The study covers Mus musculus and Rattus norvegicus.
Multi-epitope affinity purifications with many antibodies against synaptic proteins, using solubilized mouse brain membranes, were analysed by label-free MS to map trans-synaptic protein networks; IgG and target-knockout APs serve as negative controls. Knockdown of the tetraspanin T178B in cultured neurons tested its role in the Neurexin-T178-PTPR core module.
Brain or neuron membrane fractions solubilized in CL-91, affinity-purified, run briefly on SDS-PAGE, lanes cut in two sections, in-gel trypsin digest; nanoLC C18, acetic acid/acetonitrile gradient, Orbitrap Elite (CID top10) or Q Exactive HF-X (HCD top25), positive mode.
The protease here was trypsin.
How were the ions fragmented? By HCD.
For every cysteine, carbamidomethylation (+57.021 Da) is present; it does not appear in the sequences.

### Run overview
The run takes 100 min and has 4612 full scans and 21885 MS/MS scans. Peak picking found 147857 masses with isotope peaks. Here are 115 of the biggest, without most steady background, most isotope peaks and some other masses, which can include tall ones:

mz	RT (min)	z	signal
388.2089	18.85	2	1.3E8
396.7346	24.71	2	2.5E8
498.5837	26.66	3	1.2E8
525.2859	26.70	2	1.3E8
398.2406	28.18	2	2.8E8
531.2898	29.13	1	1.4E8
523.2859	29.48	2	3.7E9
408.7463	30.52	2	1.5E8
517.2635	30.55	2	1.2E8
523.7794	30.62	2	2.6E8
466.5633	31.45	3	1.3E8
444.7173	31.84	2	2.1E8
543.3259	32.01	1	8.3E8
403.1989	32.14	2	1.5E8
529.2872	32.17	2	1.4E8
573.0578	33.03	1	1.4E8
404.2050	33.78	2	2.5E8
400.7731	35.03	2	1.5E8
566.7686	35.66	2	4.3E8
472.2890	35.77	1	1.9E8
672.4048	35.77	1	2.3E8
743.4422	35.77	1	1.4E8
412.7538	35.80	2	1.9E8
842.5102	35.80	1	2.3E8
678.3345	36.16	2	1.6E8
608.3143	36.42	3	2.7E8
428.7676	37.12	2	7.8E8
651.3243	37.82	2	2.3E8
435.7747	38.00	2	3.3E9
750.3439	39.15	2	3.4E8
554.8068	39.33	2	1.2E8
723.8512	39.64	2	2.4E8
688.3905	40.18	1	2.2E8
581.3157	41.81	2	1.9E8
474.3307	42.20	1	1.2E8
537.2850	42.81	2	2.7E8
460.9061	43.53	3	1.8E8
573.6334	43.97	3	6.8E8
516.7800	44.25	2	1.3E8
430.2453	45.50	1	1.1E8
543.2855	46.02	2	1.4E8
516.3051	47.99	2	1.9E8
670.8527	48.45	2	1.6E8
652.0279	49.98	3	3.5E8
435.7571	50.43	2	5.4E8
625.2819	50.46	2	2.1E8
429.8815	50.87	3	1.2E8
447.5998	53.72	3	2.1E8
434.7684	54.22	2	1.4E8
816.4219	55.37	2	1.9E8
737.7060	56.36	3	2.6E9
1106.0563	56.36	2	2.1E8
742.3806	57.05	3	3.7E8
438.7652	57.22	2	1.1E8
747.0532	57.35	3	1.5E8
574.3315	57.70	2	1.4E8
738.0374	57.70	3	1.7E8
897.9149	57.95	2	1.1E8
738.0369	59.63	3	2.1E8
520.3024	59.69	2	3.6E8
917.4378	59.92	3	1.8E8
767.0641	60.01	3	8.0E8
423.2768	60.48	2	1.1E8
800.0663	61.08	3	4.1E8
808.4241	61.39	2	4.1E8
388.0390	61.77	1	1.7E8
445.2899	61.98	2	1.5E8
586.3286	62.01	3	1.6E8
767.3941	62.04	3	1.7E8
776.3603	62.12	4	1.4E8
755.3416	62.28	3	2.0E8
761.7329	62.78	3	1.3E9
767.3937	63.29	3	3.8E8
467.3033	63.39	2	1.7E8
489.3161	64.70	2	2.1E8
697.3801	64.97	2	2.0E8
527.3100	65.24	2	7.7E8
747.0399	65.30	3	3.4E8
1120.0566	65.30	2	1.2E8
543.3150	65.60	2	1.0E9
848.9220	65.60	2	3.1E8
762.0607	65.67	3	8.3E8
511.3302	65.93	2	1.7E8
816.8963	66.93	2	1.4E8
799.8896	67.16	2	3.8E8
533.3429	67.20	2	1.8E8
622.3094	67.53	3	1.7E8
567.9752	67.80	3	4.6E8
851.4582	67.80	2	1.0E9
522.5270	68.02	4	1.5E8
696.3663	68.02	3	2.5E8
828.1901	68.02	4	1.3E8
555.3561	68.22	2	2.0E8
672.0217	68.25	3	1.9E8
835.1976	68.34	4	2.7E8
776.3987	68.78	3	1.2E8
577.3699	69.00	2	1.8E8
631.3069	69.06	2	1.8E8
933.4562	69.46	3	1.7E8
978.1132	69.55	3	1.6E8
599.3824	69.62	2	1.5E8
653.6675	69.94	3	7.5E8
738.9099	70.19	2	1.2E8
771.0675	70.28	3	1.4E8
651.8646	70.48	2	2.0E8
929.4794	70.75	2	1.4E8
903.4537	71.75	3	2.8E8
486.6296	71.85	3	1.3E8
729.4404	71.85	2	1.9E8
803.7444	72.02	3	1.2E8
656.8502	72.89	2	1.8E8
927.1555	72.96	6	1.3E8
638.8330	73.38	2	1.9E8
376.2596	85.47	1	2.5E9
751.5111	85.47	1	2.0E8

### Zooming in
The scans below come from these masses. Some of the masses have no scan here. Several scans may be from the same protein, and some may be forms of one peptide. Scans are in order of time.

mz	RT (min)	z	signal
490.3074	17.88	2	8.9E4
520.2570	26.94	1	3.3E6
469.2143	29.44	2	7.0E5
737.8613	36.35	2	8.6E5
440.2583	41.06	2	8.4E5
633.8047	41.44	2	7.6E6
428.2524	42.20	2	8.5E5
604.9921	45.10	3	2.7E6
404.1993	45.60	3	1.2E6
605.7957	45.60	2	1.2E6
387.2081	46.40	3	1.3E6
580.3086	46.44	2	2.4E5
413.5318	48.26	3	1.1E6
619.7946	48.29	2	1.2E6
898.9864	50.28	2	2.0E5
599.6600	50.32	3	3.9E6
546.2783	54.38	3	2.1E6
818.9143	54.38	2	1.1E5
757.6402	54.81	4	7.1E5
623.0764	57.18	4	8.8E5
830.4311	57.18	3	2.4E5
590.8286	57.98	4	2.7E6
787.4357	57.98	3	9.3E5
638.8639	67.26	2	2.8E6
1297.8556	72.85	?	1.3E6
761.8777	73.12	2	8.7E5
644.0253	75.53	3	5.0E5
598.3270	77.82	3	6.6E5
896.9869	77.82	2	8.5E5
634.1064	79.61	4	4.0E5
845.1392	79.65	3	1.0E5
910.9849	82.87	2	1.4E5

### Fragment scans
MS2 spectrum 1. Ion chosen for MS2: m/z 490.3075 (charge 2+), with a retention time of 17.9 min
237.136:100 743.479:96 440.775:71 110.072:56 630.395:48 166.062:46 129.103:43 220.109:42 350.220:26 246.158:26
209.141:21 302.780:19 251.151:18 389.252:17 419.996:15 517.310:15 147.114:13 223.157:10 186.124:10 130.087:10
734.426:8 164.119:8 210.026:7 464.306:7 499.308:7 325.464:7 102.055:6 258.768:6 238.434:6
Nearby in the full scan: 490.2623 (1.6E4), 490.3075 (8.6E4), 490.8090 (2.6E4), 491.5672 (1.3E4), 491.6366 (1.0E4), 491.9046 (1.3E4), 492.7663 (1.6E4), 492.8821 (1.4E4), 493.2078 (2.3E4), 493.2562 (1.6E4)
Peaks accounted for:
237.136 b_2+
743.479 y_7+
440.775 y_8++
110.072 imm(H)
630.395 y_6+
129.103 y_1-H2O+
350.220 b_3+
209.141 a_2+
251.151 internal HL
389.252 y_4+
517.310 y_5+
147.114 y_1+
223.157 internal HL-CO
186.124 internal GK
130.087 y_1-NH3+
Likeliest peptide: VHLLQGGKK, probability 99%

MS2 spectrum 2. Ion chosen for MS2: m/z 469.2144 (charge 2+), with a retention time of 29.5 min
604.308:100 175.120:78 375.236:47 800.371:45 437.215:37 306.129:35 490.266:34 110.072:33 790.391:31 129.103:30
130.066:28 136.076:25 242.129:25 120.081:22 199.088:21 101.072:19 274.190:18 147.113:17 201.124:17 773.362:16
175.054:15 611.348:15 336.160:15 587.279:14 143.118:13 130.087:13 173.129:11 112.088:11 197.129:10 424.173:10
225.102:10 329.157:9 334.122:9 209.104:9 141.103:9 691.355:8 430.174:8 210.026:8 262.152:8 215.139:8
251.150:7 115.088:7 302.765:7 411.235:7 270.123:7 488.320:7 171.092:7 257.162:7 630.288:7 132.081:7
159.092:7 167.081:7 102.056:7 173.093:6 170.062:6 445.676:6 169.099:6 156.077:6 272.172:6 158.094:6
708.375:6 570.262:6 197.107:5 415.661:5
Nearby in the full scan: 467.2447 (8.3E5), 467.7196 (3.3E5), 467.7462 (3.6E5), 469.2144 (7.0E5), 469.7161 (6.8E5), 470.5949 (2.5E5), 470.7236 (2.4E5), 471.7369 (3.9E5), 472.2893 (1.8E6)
Peaks accounted for:
604.308 y_5+
175.120 y_1+
375.236 y_3+
437.215 precursor-CH4SO++
306.129 a_2+
490.266 y_4+
790.391 y_6+
274.190 y_2+
773.362 y_6-NH3+
587.279 y_5-NH3+
112.088 imm(R-NH3)
334.122 b_2+
270.123 b_2-CH4SO+
257.162 y_2-NH3+
159.092 imm(W)
158.094 y_1-NH3+
Likeliest peptide: M(+15.99)WNDTVR, probability 99%

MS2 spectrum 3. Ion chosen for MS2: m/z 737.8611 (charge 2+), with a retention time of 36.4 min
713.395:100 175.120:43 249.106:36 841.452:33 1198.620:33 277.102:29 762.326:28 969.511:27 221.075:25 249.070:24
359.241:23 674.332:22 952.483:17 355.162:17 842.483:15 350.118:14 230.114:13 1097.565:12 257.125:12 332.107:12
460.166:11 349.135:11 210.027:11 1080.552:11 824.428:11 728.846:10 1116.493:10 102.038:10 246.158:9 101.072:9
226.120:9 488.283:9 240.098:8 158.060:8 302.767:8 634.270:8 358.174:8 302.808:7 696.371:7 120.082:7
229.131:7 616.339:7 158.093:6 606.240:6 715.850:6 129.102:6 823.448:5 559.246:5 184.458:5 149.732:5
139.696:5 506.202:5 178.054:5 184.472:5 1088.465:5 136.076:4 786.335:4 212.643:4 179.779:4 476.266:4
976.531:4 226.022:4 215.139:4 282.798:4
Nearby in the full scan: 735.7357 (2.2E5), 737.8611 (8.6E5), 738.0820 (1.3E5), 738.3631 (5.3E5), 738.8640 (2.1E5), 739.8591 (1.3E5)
Peaks accounted for: no ion series assigned
Likeliest peptide: unassigned

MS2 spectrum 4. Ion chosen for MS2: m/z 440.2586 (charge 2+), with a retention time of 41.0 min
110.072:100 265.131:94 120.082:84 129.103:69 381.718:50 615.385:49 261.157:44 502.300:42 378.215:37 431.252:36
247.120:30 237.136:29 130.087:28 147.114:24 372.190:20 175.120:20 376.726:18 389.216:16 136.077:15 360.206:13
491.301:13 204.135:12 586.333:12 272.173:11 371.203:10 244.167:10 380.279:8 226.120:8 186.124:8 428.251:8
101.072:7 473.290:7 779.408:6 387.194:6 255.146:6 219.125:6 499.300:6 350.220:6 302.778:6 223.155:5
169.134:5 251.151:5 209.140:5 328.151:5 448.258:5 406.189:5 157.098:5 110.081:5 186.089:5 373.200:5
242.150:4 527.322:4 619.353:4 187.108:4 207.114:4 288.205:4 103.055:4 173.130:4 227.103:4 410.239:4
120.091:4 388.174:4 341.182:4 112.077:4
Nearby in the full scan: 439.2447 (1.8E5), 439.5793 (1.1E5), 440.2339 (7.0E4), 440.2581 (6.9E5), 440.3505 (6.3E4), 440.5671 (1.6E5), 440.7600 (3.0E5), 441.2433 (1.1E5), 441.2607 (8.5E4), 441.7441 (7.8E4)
Peaks accounted for:
110.072 imm(H)
265.131 b_2+
129.103 y_1-H2O+
615.385 y_6+
261.157 y_3+
502.300 y_5+
378.215 b_3+
431.252 precursor-H2O++
247.120 b_2-H2O+
237.136 a_2+
130.087 y_1-NH3+
147.114 y_1+
372.190 y_4-NH3+
376.726 y_7++
389.216 y_4+
360.206 b_3-H2O+
491.301 b_4+
204.135 y_2+
371.203 y_4-H2O+
186.124 y_2-H2O+
101.072 imm(Q)
473.290 b_4-H2O+
350.220 a_3+
223.155 internal HL-CO
251.151 internal HL
186.089 internal QG
242.150 internal LQ
619.353 b_5+
187.108 y_2-NH3+
Likeliest peptide: (+27.99)-VHLLQGGK, probability 90%

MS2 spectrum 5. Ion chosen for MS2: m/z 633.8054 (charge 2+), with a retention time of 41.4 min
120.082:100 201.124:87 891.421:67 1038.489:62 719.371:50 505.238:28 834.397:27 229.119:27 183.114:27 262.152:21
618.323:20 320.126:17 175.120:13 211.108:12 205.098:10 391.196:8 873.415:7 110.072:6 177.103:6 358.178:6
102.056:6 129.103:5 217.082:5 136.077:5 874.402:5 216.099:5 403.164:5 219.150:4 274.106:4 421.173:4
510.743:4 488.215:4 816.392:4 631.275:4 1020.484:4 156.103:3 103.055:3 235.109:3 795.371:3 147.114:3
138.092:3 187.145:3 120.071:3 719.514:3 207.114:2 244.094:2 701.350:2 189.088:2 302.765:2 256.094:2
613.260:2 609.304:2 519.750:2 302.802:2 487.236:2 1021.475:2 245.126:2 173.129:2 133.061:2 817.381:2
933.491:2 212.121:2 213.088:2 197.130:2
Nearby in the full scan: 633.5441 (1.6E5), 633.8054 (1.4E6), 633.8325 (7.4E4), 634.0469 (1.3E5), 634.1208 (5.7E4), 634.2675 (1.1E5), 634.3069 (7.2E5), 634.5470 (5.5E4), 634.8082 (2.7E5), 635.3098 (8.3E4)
Peaks accounted for:
120.082 imm(F)
201.124 a_2+
891.421 y_8+
1038.489 y_9+
719.371 y_6+
505.238 y_4+
834.397 y_7+
229.119 b_2+
262.152 y_2+
618.323 y_5+
320.126 internal FGD
175.120 y_1+
211.108 b_2-H2O+
205.098 internal FG
391.196 y_3+
873.415 y_8-H2O+
177.103 internal FG-CO
358.178 b_3-H2O+
102.056 a_1+
217.082 internal DT
216.099 internal NE-CO
274.106 internal GDT
421.173 internal FGDT
510.743 y_9-H2O++
488.215 y_4-NH3+
816.392 y_7-H2O+
631.275 b_6-H2O+
1020.484 y_9-H2O+
244.094 internal NE
189.088 internal DT-CO
256.094 internal GDT-H2O
519.750 y_9++
245.126 y_2-NH3+
Likeliest peptide: EVFGDTLNESR, probability 99%

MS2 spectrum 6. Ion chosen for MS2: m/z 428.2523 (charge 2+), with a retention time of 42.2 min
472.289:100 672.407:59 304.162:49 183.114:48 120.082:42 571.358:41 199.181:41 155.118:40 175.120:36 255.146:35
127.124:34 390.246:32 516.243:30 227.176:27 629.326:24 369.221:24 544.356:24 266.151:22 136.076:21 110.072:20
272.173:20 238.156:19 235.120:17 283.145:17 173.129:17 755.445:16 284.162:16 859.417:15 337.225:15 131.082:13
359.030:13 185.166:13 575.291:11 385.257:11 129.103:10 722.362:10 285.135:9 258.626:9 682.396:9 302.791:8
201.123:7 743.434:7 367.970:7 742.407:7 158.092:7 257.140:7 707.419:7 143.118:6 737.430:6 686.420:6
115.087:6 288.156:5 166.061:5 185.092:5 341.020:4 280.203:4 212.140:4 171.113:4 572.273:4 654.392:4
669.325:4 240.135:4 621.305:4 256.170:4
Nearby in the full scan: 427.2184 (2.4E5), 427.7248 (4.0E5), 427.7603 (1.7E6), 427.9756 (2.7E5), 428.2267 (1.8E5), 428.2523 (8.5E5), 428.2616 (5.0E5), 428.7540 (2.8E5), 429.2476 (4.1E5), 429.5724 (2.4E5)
Peaks accounted for:
304.162 y_2+
199.181 a_2+
175.120 y_1+
516.243 y_4+
227.176 b_2+
629.326 y_5+
258.626 y_4++
742.407 y_6+
158.092 y_1-NH3+
Likeliest peptide: LLLPDER, probability 50%; else ILLPDER, probability 50%
These differ only by I and L, which have the same mass.

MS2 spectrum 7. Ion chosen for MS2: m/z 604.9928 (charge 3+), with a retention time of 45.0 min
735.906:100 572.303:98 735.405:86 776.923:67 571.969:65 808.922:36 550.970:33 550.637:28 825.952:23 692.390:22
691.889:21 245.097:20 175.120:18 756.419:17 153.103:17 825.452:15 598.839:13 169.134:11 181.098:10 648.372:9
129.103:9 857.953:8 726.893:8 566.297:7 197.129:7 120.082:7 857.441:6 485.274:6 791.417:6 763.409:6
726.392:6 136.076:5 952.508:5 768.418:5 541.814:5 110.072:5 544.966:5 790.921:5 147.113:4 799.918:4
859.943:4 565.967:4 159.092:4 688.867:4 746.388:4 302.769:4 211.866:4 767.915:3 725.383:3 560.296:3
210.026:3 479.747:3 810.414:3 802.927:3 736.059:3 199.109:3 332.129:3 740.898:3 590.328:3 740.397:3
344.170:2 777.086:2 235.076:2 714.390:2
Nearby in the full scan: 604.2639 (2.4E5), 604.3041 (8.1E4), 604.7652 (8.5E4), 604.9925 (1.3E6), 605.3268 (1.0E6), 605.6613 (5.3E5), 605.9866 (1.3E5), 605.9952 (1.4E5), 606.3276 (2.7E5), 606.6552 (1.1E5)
Peaks accounted for:
735.906 y_13++ M+1
572.303 y_15+++ M+1
735.405 y_13++
776.923 y_14-CH4SO++
571.969 y_15+++
808.922 y_14++
825.952 y_15-CH4SO++ M+1
692.390 y_12++ M+1
691.889 y_12++
175.120 y_1+
756.419 y_6+
825.452 y_15-CH4SO++
598.839 y_10++
169.134 a_2+
648.372 y_11++
726.893 b_14++
197.129 b_2+
857.441 y_15++
485.274 y_8++
952.508 y_8-NH3+
541.814 y_9++
799.918 y_14-H2O++
159.092 imm(W)
560.296 y_4+
332.129 internal PM(+15.99)S
590.328 y_10-NH3++
Likeliest peptide: VPM(+15.99)SSVNLGRPVQAWR, probability 99%

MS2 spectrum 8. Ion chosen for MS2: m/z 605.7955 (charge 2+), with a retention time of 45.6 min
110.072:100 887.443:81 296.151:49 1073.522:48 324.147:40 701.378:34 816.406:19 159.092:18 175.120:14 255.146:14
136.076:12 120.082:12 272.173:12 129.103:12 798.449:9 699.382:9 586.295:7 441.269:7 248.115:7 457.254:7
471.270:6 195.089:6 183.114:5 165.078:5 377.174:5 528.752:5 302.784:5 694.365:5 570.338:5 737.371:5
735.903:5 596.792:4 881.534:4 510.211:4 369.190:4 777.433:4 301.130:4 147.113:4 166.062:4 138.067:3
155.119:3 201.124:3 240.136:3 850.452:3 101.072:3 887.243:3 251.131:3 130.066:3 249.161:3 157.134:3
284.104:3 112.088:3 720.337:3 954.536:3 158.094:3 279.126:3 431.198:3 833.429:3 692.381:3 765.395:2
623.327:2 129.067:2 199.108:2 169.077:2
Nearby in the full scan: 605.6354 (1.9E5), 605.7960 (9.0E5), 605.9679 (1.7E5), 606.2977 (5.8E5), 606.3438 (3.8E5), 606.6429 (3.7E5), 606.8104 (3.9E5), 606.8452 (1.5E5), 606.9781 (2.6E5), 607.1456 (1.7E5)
Peaks accounted for:
110.072 imm(H)
887.443 y_8+
296.151 a_2+
1073.522 y_9+
324.147 b_2+
701.378 y_6+
816.406 y_7+
159.092 imm(W)
175.120 y_1+
255.146 y_2-NH3+
272.173 y_2+
457.254 y_4+
377.174 b_3-H2O+
528.752 y_9-NH3++
570.338 y_5+
596.792 precursor-H2O++
510.211 b_4+
369.190 y_3-NH3+
112.088 imm(R-NH3)
158.094 y_1-NH3+
431.198 internal ADML
Likeliest peptide: HWADMLANPR, probability 99%

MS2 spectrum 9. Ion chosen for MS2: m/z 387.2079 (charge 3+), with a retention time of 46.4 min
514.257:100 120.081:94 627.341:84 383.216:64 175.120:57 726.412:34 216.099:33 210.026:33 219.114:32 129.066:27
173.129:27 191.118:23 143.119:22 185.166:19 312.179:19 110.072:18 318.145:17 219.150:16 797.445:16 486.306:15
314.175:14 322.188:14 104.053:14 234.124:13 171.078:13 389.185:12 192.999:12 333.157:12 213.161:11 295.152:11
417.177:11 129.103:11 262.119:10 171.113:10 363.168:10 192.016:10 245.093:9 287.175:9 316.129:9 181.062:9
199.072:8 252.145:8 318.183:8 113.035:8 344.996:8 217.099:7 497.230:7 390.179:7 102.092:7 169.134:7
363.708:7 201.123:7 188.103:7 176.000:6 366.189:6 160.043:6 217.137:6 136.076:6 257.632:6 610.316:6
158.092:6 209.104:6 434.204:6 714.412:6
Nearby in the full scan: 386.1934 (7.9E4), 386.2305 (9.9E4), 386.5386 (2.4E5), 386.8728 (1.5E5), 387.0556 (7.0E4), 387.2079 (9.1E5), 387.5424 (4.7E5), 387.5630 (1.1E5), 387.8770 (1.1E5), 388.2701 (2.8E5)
Peaks accounted for:
514.257 y_4+
120.081 imm(F)
627.341 y_5+
383.216 y_3+
175.120 y_1+
726.412 y_6+
216.099 b_2+
219.114 internal FA
191.118 internal FA-CO
143.119 internal AV-CO
185.166 internal VL-CO
312.179 y_2+
110.072 imm(H)
797.445 y_7+
314.175 y_5++
104.053 imm(M)
234.124 internal NF-CO
333.157 internal NFA
213.161 internal VL
295.152 y_2-NH3+
417.177 b_4-NH3+
262.119 internal NF
171.113 internal AV
363.168 b_3+
199.072 b_2-NH3+
318.183 internal FAV
497.230 y_4-NH3+
363.708 y_6++
188.103 a_2+
366.189 y_3-NH3+
257.632 y_4++
610.316 y_5-NH3+
158.092 y_1-NH3+
209.104 internal AH
434.204 b_4+
Likeliest peptide: TNFAVLMAHR, probability 99%

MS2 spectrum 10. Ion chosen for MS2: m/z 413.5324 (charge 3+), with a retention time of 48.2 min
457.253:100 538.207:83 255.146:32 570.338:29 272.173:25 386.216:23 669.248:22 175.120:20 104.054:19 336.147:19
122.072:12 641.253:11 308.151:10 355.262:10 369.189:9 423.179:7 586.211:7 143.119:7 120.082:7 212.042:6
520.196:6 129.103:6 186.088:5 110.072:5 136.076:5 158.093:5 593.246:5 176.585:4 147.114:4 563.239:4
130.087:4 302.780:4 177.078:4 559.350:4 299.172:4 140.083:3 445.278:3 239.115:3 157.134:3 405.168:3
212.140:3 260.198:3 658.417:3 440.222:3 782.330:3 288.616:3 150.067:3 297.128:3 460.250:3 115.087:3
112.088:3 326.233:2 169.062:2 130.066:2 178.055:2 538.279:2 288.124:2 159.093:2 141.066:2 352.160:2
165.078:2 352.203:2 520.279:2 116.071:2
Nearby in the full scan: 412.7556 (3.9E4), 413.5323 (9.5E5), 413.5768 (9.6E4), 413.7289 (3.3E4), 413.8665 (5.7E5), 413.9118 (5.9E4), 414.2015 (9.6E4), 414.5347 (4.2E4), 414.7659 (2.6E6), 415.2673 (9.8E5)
Relative to scan 8, the neutral mass is about 28.00 Da heavier. Recurring here: scan 8's y_1+, y_2+, y_4+ and y_5+. Moved by the same mass: that scan's b_4+ to 538.207.
Peaks accounted for:
457.253 y_4+
538.207 b_4+
255.146 y_2-NH3+
570.338 y_5+
272.173 y_2+
386.216 y_3+
669.248 b_5+
175.120 y_1+
104.054 imm(M)
641.253 a_5+
369.189 y_3-NH3+
423.179 b_3+
520.196 b_4-H2O+
186.088 internal AN
110.072 imm(H)
158.093 y_1-NH3+
299.172 internal LAN
405.168 b_3-H2O+
440.222 y_4-NH3+
782.330 b_6+
112.088 imm(R-NH3)
159.093 imm(W)
Likeliest peptide: (+27.99)-HWADMLANPR, probability 90%

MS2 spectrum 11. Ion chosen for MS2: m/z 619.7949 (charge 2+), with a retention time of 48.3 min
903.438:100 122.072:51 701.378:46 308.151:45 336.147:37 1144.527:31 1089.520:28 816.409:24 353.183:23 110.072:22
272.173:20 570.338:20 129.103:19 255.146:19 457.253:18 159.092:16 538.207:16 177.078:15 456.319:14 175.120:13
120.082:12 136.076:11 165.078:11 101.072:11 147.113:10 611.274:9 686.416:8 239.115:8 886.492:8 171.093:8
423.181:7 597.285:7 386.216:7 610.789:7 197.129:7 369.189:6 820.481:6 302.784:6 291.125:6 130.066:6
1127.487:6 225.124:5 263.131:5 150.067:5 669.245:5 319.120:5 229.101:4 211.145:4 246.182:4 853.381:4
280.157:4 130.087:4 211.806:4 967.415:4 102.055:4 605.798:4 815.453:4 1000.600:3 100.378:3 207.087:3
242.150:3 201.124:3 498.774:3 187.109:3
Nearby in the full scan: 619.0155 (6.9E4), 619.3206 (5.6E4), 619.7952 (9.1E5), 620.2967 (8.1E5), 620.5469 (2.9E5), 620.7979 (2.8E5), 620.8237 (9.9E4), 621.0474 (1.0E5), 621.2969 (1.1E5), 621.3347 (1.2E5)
Same neutral mass as scan 10, at another charge and at about the same time. Shared peaks include scan 10's b_3+, b_4+, b_5+, y_1+, y_2+, y_3+, y_4+ and y_5+.
Peaks accounted for:
701.378 y_6+
816.409 y_7+
110.072 imm(H)
272.173 y_2+
570.338 y_5+
255.146 y_2-NH3+
457.253 y_4+
159.092 imm(W)
538.207 b_4+
175.120 y_1+
611.274 precursor-NH3++
423.181 b_3+
386.216 y_3+
610.789 precursor-H2O++
369.189 y_3-NH3+
669.245 b_5+
853.381 b_7+
967.415 b_8+
Likeliest peptide: (+27.99)-HWADMLANPR, probability 85%; else other, probability 15%

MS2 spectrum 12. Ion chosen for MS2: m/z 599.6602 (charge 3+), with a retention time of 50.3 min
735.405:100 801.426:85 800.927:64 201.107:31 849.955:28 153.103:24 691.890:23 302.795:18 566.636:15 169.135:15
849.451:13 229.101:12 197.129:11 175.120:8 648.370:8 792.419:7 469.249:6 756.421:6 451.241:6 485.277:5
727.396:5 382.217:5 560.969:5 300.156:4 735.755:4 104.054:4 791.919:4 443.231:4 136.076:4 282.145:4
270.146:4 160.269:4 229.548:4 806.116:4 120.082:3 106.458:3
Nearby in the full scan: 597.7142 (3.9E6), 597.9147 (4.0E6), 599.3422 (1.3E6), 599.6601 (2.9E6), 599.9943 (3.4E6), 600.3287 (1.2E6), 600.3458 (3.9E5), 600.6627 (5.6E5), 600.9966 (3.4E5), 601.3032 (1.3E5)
Against scan 7, the neutral mass is about 16.00 Da lighter. The peaks in common include that scan's b_2+, y_1+, y_6+, y_8++, y_11++, y_12++ and y_13++. Moved by the same mass, divided by the ion's charge: scan 7's y_14++ to 800.927, y_15++ to 849.451, y_15+++ to 566.636.
Peaks accounted for:
735.405 y_13++
801.426 y_14++ M+1
800.927 y_14++
201.107 internal PM-CO
691.890 y_12++
566.636 y_15+++
169.135 a_2+
849.451 y_15++
229.101 internal PM
197.129 b_2+
175.120 y_1+
648.370 y_11++
792.419 y_14-NH3++
756.421 y_6+
485.277 y_8++
104.054 imm(M)
791.919 y_14-H2O++
Likeliest peptide: VPMSSVNLGRPVQAWR, probability 99%

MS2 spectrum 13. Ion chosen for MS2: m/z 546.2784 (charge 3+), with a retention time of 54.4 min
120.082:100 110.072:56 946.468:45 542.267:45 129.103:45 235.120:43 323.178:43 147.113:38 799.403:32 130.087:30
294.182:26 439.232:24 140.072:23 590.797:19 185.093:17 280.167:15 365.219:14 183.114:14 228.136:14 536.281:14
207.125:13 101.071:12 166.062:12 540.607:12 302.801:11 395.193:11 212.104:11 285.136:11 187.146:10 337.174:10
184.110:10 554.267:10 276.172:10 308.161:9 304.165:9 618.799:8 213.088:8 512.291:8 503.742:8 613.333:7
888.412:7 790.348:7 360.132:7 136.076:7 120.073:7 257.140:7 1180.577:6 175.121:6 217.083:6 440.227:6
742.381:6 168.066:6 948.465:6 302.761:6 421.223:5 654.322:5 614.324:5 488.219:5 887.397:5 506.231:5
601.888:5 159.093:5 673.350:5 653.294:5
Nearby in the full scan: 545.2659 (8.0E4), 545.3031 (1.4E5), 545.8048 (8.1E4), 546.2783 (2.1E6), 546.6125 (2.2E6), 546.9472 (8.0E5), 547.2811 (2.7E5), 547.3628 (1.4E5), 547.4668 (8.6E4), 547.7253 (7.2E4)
Peaks accounted for:
120.082 imm(F)
110.072 imm(H)
946.468 y_8+
542.267 y_9++
129.103 y_1-H2O+
235.120 internal PH
147.113 y_1+
799.403 y_7+
130.087 y_1-NH3+
294.182 y_2+
439.232 b_4-H2O+
590.797 y_10++
365.219 y_3+
183.114 y_3++
228.136 internal LN
536.281 b_5-H2O+
207.125 internal PH-CO
101.071 a_1+
540.607 precursor-NH3+++
212.104 b_2-H2O+
285.136 internal HF
337.174 b_6-H2O++
554.267 b_10-H2O++
276.172 y_2-H2O+
213.088 b_2-NH3+
512.291 y_4+
503.742 b_9-H2O++
613.333 y_5+
257.140 internal HF-CO
1180.577 y_10+
742.381 y_6+
673.350 b_6-H2O+
Likeliest peptide: QTLNPHFGETFAFK, probability 99%

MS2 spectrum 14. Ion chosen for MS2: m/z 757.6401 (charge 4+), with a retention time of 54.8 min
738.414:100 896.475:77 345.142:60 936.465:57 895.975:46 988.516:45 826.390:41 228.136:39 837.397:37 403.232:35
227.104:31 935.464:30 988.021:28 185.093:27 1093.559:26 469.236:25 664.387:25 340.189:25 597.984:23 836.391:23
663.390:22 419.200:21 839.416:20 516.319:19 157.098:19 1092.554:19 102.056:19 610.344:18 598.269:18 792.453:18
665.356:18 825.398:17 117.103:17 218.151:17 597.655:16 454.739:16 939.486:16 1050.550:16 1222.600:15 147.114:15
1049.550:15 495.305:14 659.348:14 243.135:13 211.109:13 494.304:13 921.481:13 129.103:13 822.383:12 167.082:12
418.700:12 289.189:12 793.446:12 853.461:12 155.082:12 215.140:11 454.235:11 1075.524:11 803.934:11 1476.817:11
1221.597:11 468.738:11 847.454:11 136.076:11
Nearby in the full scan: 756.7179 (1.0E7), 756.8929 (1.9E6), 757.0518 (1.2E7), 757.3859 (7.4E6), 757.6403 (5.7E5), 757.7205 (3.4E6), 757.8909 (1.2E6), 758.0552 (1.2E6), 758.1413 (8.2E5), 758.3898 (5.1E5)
Peaks accounted for:
738.414 y_13++
896.475 y_16++ M+1
895.975 y_16++
988.516 y_18++ M+1
228.136 b_2+
988.021 y_18++
1093.559 y_20-NH3++
469.236 internal PEIE
340.189 internal PEI
597.984 y_16+++ M+1
102.056 imm(E)
610.344 y_5+
598.269 internal PSMPGQ
825.398 b_7+
597.655 y_16+++
939.486 y_17++
1222.600 y_22-NH3++
211.109 b_2-NH3+
921.481 b_8-NH3+
853.461 y_7+
454.235 b_4+
803.934 y_14++
847.454 y_15++
Likeliest peptide: VQPEIEELDPSPSMPGQQVLDKHQLGR, probability 90%

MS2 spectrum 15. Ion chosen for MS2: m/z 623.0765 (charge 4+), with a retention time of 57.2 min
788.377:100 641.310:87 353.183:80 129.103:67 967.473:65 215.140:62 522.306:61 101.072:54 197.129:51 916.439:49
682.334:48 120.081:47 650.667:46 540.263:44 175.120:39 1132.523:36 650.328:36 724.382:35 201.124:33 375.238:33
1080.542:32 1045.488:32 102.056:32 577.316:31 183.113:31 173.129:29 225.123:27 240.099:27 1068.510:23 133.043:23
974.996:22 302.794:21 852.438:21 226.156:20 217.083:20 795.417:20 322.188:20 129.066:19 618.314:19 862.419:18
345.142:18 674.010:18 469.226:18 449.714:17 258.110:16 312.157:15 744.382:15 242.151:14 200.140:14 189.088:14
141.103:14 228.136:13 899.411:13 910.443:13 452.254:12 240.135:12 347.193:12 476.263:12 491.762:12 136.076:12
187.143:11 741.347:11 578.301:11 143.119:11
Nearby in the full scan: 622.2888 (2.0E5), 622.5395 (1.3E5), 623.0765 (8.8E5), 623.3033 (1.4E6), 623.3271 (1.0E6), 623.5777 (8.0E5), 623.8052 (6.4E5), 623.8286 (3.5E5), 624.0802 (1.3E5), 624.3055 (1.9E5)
Peaks accounted for:
641.310 b_11++
353.183 b_3-H2O+
967.473 y_8+
215.140 a_2+
522.306 y_4+
101.072 imm(Q)
682.334 y_5+
120.081 imm(F)
650.667 y_16+++ M+1
175.120 y_1+
650.328 y_16+++
724.382 y_12-H2O++
201.124 internal SL
375.238 y_3+
1080.542 y_9+
102.056 a_1+
183.113 internal SL-H2O
173.129 internal SL-CO
225.123 b_2-H2O+
240.099 internal EQ-H2O
133.043 imm(C(cam))
974.996 y_16++
226.156 internal PK
795.417 y_6+
862.419 y_14++
674.010 y_17+++
258.110 internal EQ
242.151 internal LQ
200.140 internal QV-CO
228.136 internal QV
910.443 y_7+
452.254 b_4-H2O+
Likeliest peptide: ELQVAPKEEQEKLGDICFSLR, probability 99%

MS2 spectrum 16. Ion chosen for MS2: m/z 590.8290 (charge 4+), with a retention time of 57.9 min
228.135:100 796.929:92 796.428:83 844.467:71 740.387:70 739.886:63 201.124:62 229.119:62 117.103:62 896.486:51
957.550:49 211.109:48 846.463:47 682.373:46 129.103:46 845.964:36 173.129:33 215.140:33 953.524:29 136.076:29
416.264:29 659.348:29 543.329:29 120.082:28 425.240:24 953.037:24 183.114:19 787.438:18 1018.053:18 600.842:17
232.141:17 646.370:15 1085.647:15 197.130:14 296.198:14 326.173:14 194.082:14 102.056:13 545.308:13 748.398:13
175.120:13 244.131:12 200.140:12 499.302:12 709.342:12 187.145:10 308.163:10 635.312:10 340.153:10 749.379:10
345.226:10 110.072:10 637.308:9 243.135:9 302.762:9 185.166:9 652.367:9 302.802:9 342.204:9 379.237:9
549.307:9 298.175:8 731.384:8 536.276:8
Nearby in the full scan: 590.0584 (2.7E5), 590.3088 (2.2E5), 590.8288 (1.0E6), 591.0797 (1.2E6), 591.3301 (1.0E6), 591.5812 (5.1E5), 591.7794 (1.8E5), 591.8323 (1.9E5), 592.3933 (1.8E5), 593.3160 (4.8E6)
Peaks accounted for:
228.135 b_2+
796.929 y_14++ M+1
796.428 y_14++
844.467 y_8+
740.387 y_13++ M+1
739.886 y_13++
201.124 internal TV
229.119 internal VE
896.486 y_16++
957.550 y_9+
211.109 b_2-NH3+
846.463 y_15++ M+1
682.373 y_12++
845.964 y_15++
173.129 internal TV-CO
215.140 internal LT
136.076 imm(Y)
416.264 y_4+
659.348 y_6+
543.329 y_10++
953.037 y_17++
183.114 internal TV-H2O
787.438 y_7+
600.842 y_11++
232.141 y_2+
1085.647 y_10+
197.130 internal LT-H2O
102.056 imm(E)
545.308 y_5+
175.120 y_1+
244.131 internal DK
200.140 a_2+
187.145 internal LT-CO
345.226 y_3+
243.135 internal EL
652.367 b_6-H2O+
342.204 internal VEL
Likeliest peptide: VQVELTVLDYDKLGKNEAIGR, probability 99%

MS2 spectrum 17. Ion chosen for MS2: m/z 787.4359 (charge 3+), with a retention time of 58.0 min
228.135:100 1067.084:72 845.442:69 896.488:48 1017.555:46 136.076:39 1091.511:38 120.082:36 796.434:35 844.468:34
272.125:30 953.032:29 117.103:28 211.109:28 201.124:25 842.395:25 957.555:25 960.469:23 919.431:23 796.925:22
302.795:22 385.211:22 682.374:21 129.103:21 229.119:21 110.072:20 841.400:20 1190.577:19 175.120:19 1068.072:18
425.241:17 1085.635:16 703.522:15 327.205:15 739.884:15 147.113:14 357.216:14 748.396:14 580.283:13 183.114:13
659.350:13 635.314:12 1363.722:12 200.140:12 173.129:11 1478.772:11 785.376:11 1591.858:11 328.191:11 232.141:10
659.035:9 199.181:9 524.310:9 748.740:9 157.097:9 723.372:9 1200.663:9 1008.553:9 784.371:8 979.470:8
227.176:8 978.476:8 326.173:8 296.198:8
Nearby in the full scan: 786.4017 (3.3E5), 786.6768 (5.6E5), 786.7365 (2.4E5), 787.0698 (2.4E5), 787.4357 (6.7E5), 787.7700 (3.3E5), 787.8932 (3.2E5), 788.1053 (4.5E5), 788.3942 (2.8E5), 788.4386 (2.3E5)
Same neutral mass as scan 16, at another charge and at about the same time. The peaks in common include that scan's y_8+, y_9+, y_10+, y_12++, y_13++, y_14++, y_16++ and y_17++.
Peaks accounted for:
228.135 b_2+
1067.084 y_19++
896.488 y_16++
1017.555 y_18++
136.076 imm(Y)
796.434 y_14++
844.468 y_8+
953.032 y_17++
211.109 b_2-NH3+
201.124 internal TV
957.555 y_9+
682.374 y_12++
229.119 internal VE
175.120 y_1+
1085.635 y_10+
327.205 b_3+
739.884 y_13++
357.216 internal DKL
183.114 internal TV-H2O
659.350 y_6+
1363.722 y_12+
200.140 a_2+
173.129 internal TV-CO
1478.772 y_13+
1591.858 y_14+
328.191 internal VLD
232.141 y_2+
1200.663 y_11+
1008.553 b_18++
Likeliest peptide: VQVELTVLDYDKLGKNEAIGR, probability 99%

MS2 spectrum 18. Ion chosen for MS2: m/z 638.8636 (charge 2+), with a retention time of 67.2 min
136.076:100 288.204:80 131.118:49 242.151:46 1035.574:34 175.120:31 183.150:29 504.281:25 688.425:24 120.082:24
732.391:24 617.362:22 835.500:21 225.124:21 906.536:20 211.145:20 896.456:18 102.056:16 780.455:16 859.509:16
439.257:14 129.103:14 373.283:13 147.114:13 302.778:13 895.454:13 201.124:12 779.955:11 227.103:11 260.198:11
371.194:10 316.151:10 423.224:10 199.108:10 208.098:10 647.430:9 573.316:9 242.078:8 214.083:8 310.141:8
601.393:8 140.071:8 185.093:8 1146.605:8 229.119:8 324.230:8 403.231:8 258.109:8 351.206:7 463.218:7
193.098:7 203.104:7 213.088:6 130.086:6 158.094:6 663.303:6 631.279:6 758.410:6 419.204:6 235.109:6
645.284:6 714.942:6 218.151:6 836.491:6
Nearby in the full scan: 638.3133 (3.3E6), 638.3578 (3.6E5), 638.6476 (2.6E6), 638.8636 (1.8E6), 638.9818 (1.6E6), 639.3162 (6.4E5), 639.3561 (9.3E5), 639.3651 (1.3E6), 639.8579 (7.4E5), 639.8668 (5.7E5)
Peaks accounted for:
242.151 b_2+
1035.574 y_9+
688.425 y_6+
120.082 imm(F)
835.500 y_7+
225.124 b_2-NH3+
906.536 y_8+
102.056 imm(E)
129.103 y_1-H2O+
373.283 y_3+
147.114 y_1+
260.198 y_2+
371.194 b_3+
316.151 internal SLD
573.316 y_10-H2O++
601.393 y_5+
1146.605 y_10-NH3+
463.218 internal FSLD
130.086 y_1-NH3+
Likeliest peptide: LQEAFSLDLLK, probability 99%
Probably co-isolated: ETPILDGYEYDITDLR, charge 3, m/z 638.31; its peaks: y_1+ 175.120, y_2+ 288.204, y_3+ 403.231, y_4+ 504.281, y_5+ 617.362, y_6+ 732.391, y_7+ 895.454

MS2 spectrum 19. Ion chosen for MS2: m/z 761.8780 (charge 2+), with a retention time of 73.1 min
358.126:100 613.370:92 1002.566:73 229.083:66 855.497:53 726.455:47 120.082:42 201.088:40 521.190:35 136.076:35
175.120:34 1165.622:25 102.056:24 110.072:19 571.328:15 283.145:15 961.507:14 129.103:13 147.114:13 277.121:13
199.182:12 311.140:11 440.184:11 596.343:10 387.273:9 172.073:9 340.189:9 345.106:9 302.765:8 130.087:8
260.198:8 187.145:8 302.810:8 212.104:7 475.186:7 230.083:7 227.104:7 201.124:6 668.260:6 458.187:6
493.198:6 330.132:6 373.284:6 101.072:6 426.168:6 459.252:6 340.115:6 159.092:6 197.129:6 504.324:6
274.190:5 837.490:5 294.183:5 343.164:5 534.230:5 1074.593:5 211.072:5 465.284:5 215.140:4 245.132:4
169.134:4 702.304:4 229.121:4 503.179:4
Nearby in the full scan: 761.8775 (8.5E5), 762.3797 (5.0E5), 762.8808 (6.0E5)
Peaks accounted for:
358.126 b_3+
613.370 y_5+
1002.566 y_8+
229.083 b_2+
855.497 y_7+
726.455 y_6+
120.082 imm(F)
201.088 a_2+
521.190 b_4+
136.076 imm(Y)
175.120 y_1+
1165.622 y_9+
102.056 imm(E)
283.145 internal YF-CO
277.121 internal FE
311.140 internal YF
440.184 internal EYF
596.343 y_5-NH3+
387.273 y_3+
340.189 internal ELP
227.104 internal PE
668.260 b_5+
493.198 a_4+
330.132 a_3+
340.115 b_3-H2O+
274.190 y_2+
837.490 y_7-H2O+
211.072 b_2-H2O+
503.179 b_4-H2O+
Likeliest peptide: (+27.99)-EAEYFELPELVR, probability 85%; else other, probability 15%

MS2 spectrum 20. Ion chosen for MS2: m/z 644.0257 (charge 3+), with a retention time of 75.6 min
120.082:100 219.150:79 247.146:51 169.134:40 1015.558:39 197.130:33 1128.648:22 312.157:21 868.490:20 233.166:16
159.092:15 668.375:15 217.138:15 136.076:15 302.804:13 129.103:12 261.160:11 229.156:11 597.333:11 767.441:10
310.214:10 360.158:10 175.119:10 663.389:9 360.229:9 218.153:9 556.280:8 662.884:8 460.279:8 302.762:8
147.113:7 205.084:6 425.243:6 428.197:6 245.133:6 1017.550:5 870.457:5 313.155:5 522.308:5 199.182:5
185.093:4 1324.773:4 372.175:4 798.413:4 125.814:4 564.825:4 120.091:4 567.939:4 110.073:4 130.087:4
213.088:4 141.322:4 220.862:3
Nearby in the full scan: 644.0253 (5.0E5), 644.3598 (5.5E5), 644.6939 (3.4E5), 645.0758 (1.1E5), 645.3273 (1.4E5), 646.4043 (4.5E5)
Peaks accounted for:
120.082 imm(F)
219.150 a_2+
247.146 b_2+
169.134 internal PV-CO
1015.558 y_9+
197.130 internal PV
1128.648 y_10+
312.157 internal DPV
868.490 y_8+
233.166 internal FL-CO
668.375 y_6+
217.138 internal LM-CO
129.103 y_1-H2O+
261.160 internal FL
597.333 y_5+
767.441 y_7+
310.214 internal PVI
360.158 internal LMD
663.389 y_12++ M+1
360.229 b_3+
218.153 y_2+
662.884 y_12++
460.279 y_4+
147.113 y_1+
425.243 internal DPVI
245.133 internal LM
185.093 internal DP-CO
1324.773 y_12+
564.825 y_10++
110.073 imm(H)
130.087 y_1-NH3+
213.088 internal DP
Likeliest peptide: VFLMDPVIFTVAHLEAK, probability 99%

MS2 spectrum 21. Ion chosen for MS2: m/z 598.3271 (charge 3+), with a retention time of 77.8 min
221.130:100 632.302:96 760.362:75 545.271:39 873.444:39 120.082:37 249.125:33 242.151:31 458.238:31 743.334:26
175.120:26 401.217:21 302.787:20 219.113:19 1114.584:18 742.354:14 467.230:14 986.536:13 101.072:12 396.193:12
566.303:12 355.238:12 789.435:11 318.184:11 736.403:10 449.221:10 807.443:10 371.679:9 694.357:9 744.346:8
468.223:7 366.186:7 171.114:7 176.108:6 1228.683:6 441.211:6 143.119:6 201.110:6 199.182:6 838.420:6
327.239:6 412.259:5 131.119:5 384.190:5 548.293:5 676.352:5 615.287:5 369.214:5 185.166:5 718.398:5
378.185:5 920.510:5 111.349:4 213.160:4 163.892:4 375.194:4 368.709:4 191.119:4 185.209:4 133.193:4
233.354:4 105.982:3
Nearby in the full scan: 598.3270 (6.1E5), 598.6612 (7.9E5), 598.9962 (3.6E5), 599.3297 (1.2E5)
Peaks accounted for:
221.130 a_2+
632.302 y_6+
760.362 y_7+
545.271 y_5+
873.444 y_8+
120.082 imm(F)
249.125 b_2+
242.151 internal LQ
458.238 y_4+
743.334 y_7-NH3+
175.120 y_1+
401.217 y_3+
219.113 internal FA
1114.584 y_11+
742.354 y_7-H2O+
467.230 b_4+
986.536 y_9+
101.072 imm(Q)
396.193 b_3+
566.303 b_5+
355.238 internal LLQ
789.435 b_8-H2O+
318.184 internal FAV
736.403 b_7+
449.221 b_4-H2O+
807.443 b_8+
371.679 y_7-H2O++
171.114 internal AV
441.211 y_4-NH3+
143.119 internal AV-CO
201.110 y_3++
384.190 y_3-NH3+
548.293 b_5-H2O+
185.166 internal VI-CO
718.398 b_7-H2O+
378.185 b_3-H2O+
213.160 internal VI
191.119 internal FA-CO
Likeliest peptide: TFFAVIGALLQSSGPER, probability 99%

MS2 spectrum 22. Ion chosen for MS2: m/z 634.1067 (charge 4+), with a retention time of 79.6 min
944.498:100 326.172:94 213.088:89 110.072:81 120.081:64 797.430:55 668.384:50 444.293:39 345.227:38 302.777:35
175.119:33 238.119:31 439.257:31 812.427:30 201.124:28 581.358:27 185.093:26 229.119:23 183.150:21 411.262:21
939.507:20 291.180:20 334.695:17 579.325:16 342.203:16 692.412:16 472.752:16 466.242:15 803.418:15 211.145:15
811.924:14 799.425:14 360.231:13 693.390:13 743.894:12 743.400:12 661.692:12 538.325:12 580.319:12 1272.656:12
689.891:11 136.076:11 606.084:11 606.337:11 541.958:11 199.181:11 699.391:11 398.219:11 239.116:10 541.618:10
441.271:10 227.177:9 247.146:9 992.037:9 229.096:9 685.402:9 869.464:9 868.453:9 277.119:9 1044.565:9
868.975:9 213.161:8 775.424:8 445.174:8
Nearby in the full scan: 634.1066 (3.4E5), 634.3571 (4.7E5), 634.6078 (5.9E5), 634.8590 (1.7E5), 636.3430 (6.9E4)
Peaks accounted for:
944.498 y_8+
326.172 b_3+
213.088 internal PD
110.072 imm(H)
120.081 imm(F)
797.430 y_7+
668.384 y_6+
444.293 y_4+
345.227 y_3+
175.119 y_1+
439.257 b_4+
201.124 internal DL-CO
581.358 y_5+
185.093 internal PD-CO
229.119 internal DL
183.150 a_2+
411.262 a_4+
291.180 y_5++
334.695 y_6++
342.203 internal DLI
472.752 y_8++
466.242 internal HTLN
803.418 y_14-NH3++
211.145 b_2+
811.924 y_14++
360.231 internal IVF
743.400 y_13++
538.325 internal PDLIV
541.958 y_14+++ M+1
199.181 internal LI-CO
398.219 internal FLH
239.116 internal HT
541.618 y_14+++
441.271 internal DLIV
227.177 internal LI
247.146 internal VF
229.096 internal NN
277.119 internal FE
213.161 internal IV
Likeliest peptide: LPDLIVFLHTLNNVFESHVAVR, probability 99%

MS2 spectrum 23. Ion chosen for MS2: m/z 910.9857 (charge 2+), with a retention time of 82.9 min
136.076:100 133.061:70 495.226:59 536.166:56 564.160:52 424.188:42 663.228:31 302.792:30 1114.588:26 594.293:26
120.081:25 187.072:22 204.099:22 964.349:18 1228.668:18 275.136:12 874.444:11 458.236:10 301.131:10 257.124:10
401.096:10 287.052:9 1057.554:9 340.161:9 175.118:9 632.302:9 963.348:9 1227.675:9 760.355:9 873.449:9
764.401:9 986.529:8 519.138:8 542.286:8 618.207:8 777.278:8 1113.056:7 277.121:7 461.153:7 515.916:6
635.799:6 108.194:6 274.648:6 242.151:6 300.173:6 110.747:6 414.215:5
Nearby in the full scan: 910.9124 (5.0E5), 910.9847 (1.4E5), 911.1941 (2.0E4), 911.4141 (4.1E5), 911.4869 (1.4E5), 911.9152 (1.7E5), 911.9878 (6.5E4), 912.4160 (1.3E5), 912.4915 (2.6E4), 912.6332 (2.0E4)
Compared with scan 21, this peptide measures about 28.00 Da heavier. Recurring here: scan 21's y_1+, y_4+, y_6+, y_7+, y_8+, y_9+ and y_11+. Moved by the same mass: that scan's b_2+ to 277.121, b_3+ to 424.188, b_4+ to 495.226, b_5+ to 594.293, b_7+ to 764.401.
Peaks accounted for:
495.226 b_4+
424.188 b_3+
1114.588 y_11+
594.293 b_5+
120.081 imm(F)
458.236 y_4+
175.118 y_1+
632.302 y_6+
1227.675 y_12+
760.355 y_7+
873.449 y_8+
764.401 b_7+
986.529 y_9+
277.121 b_2+
242.151 internal IGA
Likeliest peptide: (+27.99)-TFFAVIGALLQSSGPER, probability 90%

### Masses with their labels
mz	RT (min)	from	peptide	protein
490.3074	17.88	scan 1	VHLLQGGKK	Syt5
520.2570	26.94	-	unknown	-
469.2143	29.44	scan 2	M(+15.99)WNDTVR	Adgrl1 (or a close relative)
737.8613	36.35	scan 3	unknown	-
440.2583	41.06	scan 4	(+27.99)-VHLLQGGK	Syt5
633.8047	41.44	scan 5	EVFGDTLNESR	Kctd12 (or a close relative)
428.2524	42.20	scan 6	LLLPDER (I or L uncertain)	Slc29a4 (or a close relative)
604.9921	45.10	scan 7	VPM(+15.99)SSVNLGRPVQAWR	Syt5
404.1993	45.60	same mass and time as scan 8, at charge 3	HWADMLANPR	Syt5
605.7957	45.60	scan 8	HWADMLANPR	Syt5
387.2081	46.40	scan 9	TNFAVLMAHR	Adgrl1
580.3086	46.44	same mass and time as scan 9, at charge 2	TNFAVLMAHR	Adgrl1
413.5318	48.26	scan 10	(+27.99)-HWADMLANPR	Syt5
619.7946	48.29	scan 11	(+27.99)-HWADMLANPR	Syt5
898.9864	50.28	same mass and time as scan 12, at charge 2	VPMSSVNLGRPVQAWR	Syt5
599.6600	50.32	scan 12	VPMSSVNLGRPVQAWR	Syt5
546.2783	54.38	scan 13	QTLNPHFGETFAFK	Syt5
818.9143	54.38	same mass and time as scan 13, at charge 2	QTLNPHFGETFAFK	Syt5
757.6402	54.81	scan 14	VQPEIEELDPSPSMPGQQVLDKHQLGR	Syt5
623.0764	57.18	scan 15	ELQVAPKEEQEKLGDICFSLR	Syt5
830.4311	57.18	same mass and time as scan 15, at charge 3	ELQVAPKEEQEKLGDICFSLR	Syt5
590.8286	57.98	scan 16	VQVELTVLDYDKLGKNEAIGR	Syt5
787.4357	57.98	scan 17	VQVELTVLDYDKLGKNEAIGR	Syt5
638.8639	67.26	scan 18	LQEAFSLDLLK	Mrpl44
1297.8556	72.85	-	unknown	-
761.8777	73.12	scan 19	(+27.99)-EAEYFELPELVR	Kctd12
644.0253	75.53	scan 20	VFLMDPVIFTVAHLEAK	Adgrl1
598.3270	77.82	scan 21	TFFAVIGALLQSSGPER	Mrpl44
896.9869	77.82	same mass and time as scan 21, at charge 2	TFFAVIGALLQSSGPER	Mrpl44
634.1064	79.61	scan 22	LPDLIVFLHTLNNVFESHVAVR	Mrps2
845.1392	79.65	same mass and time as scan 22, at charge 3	LPDLIVFLHTLNNVFESHVAVR	Mrps2
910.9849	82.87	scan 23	(+27.99)-TFFAVIGALLQSSGPER	Mrpl44

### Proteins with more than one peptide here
- Scans 1, 4, 7, 8, 10, 11, 12, 13, 14, 15, 16 and 17: 8 peptides of Synaptotagmin-5 (Syt5, P47861, Rattus norvegicus). These scans cover residues 85-111, 167-180, 212-248, 281-289, 322-342 and 356-365 of its 386 residues.
- Scans 2, 9 and 20: 3 peptides of Adhesion G protein-coupled receptor L1 (Adgrl1, O88917, Rattus norvegicus). These scans cover residues 778-794, 838-847 and 1195-1201 of its 1515 residues. 1 of the peptides could also come from a close relative.
- Scans 5 and 19: 2 peptides of BTB/POZ domain-containing protein KCTD12 (Kctd12, Q6WVG3, Mus musculus). These scans cover residues 116-127 and 249-259 of its 327 residues. 1 of the peptides could also come from a close relative.
- Scans 18, 21 and 23: 2 peptides of Large ribosomal subunit protein mL44 (Mrpl44, A6JW80, Rattus norvegicus). These scans cover residues 79-89 and 194-210 of its 332 residues.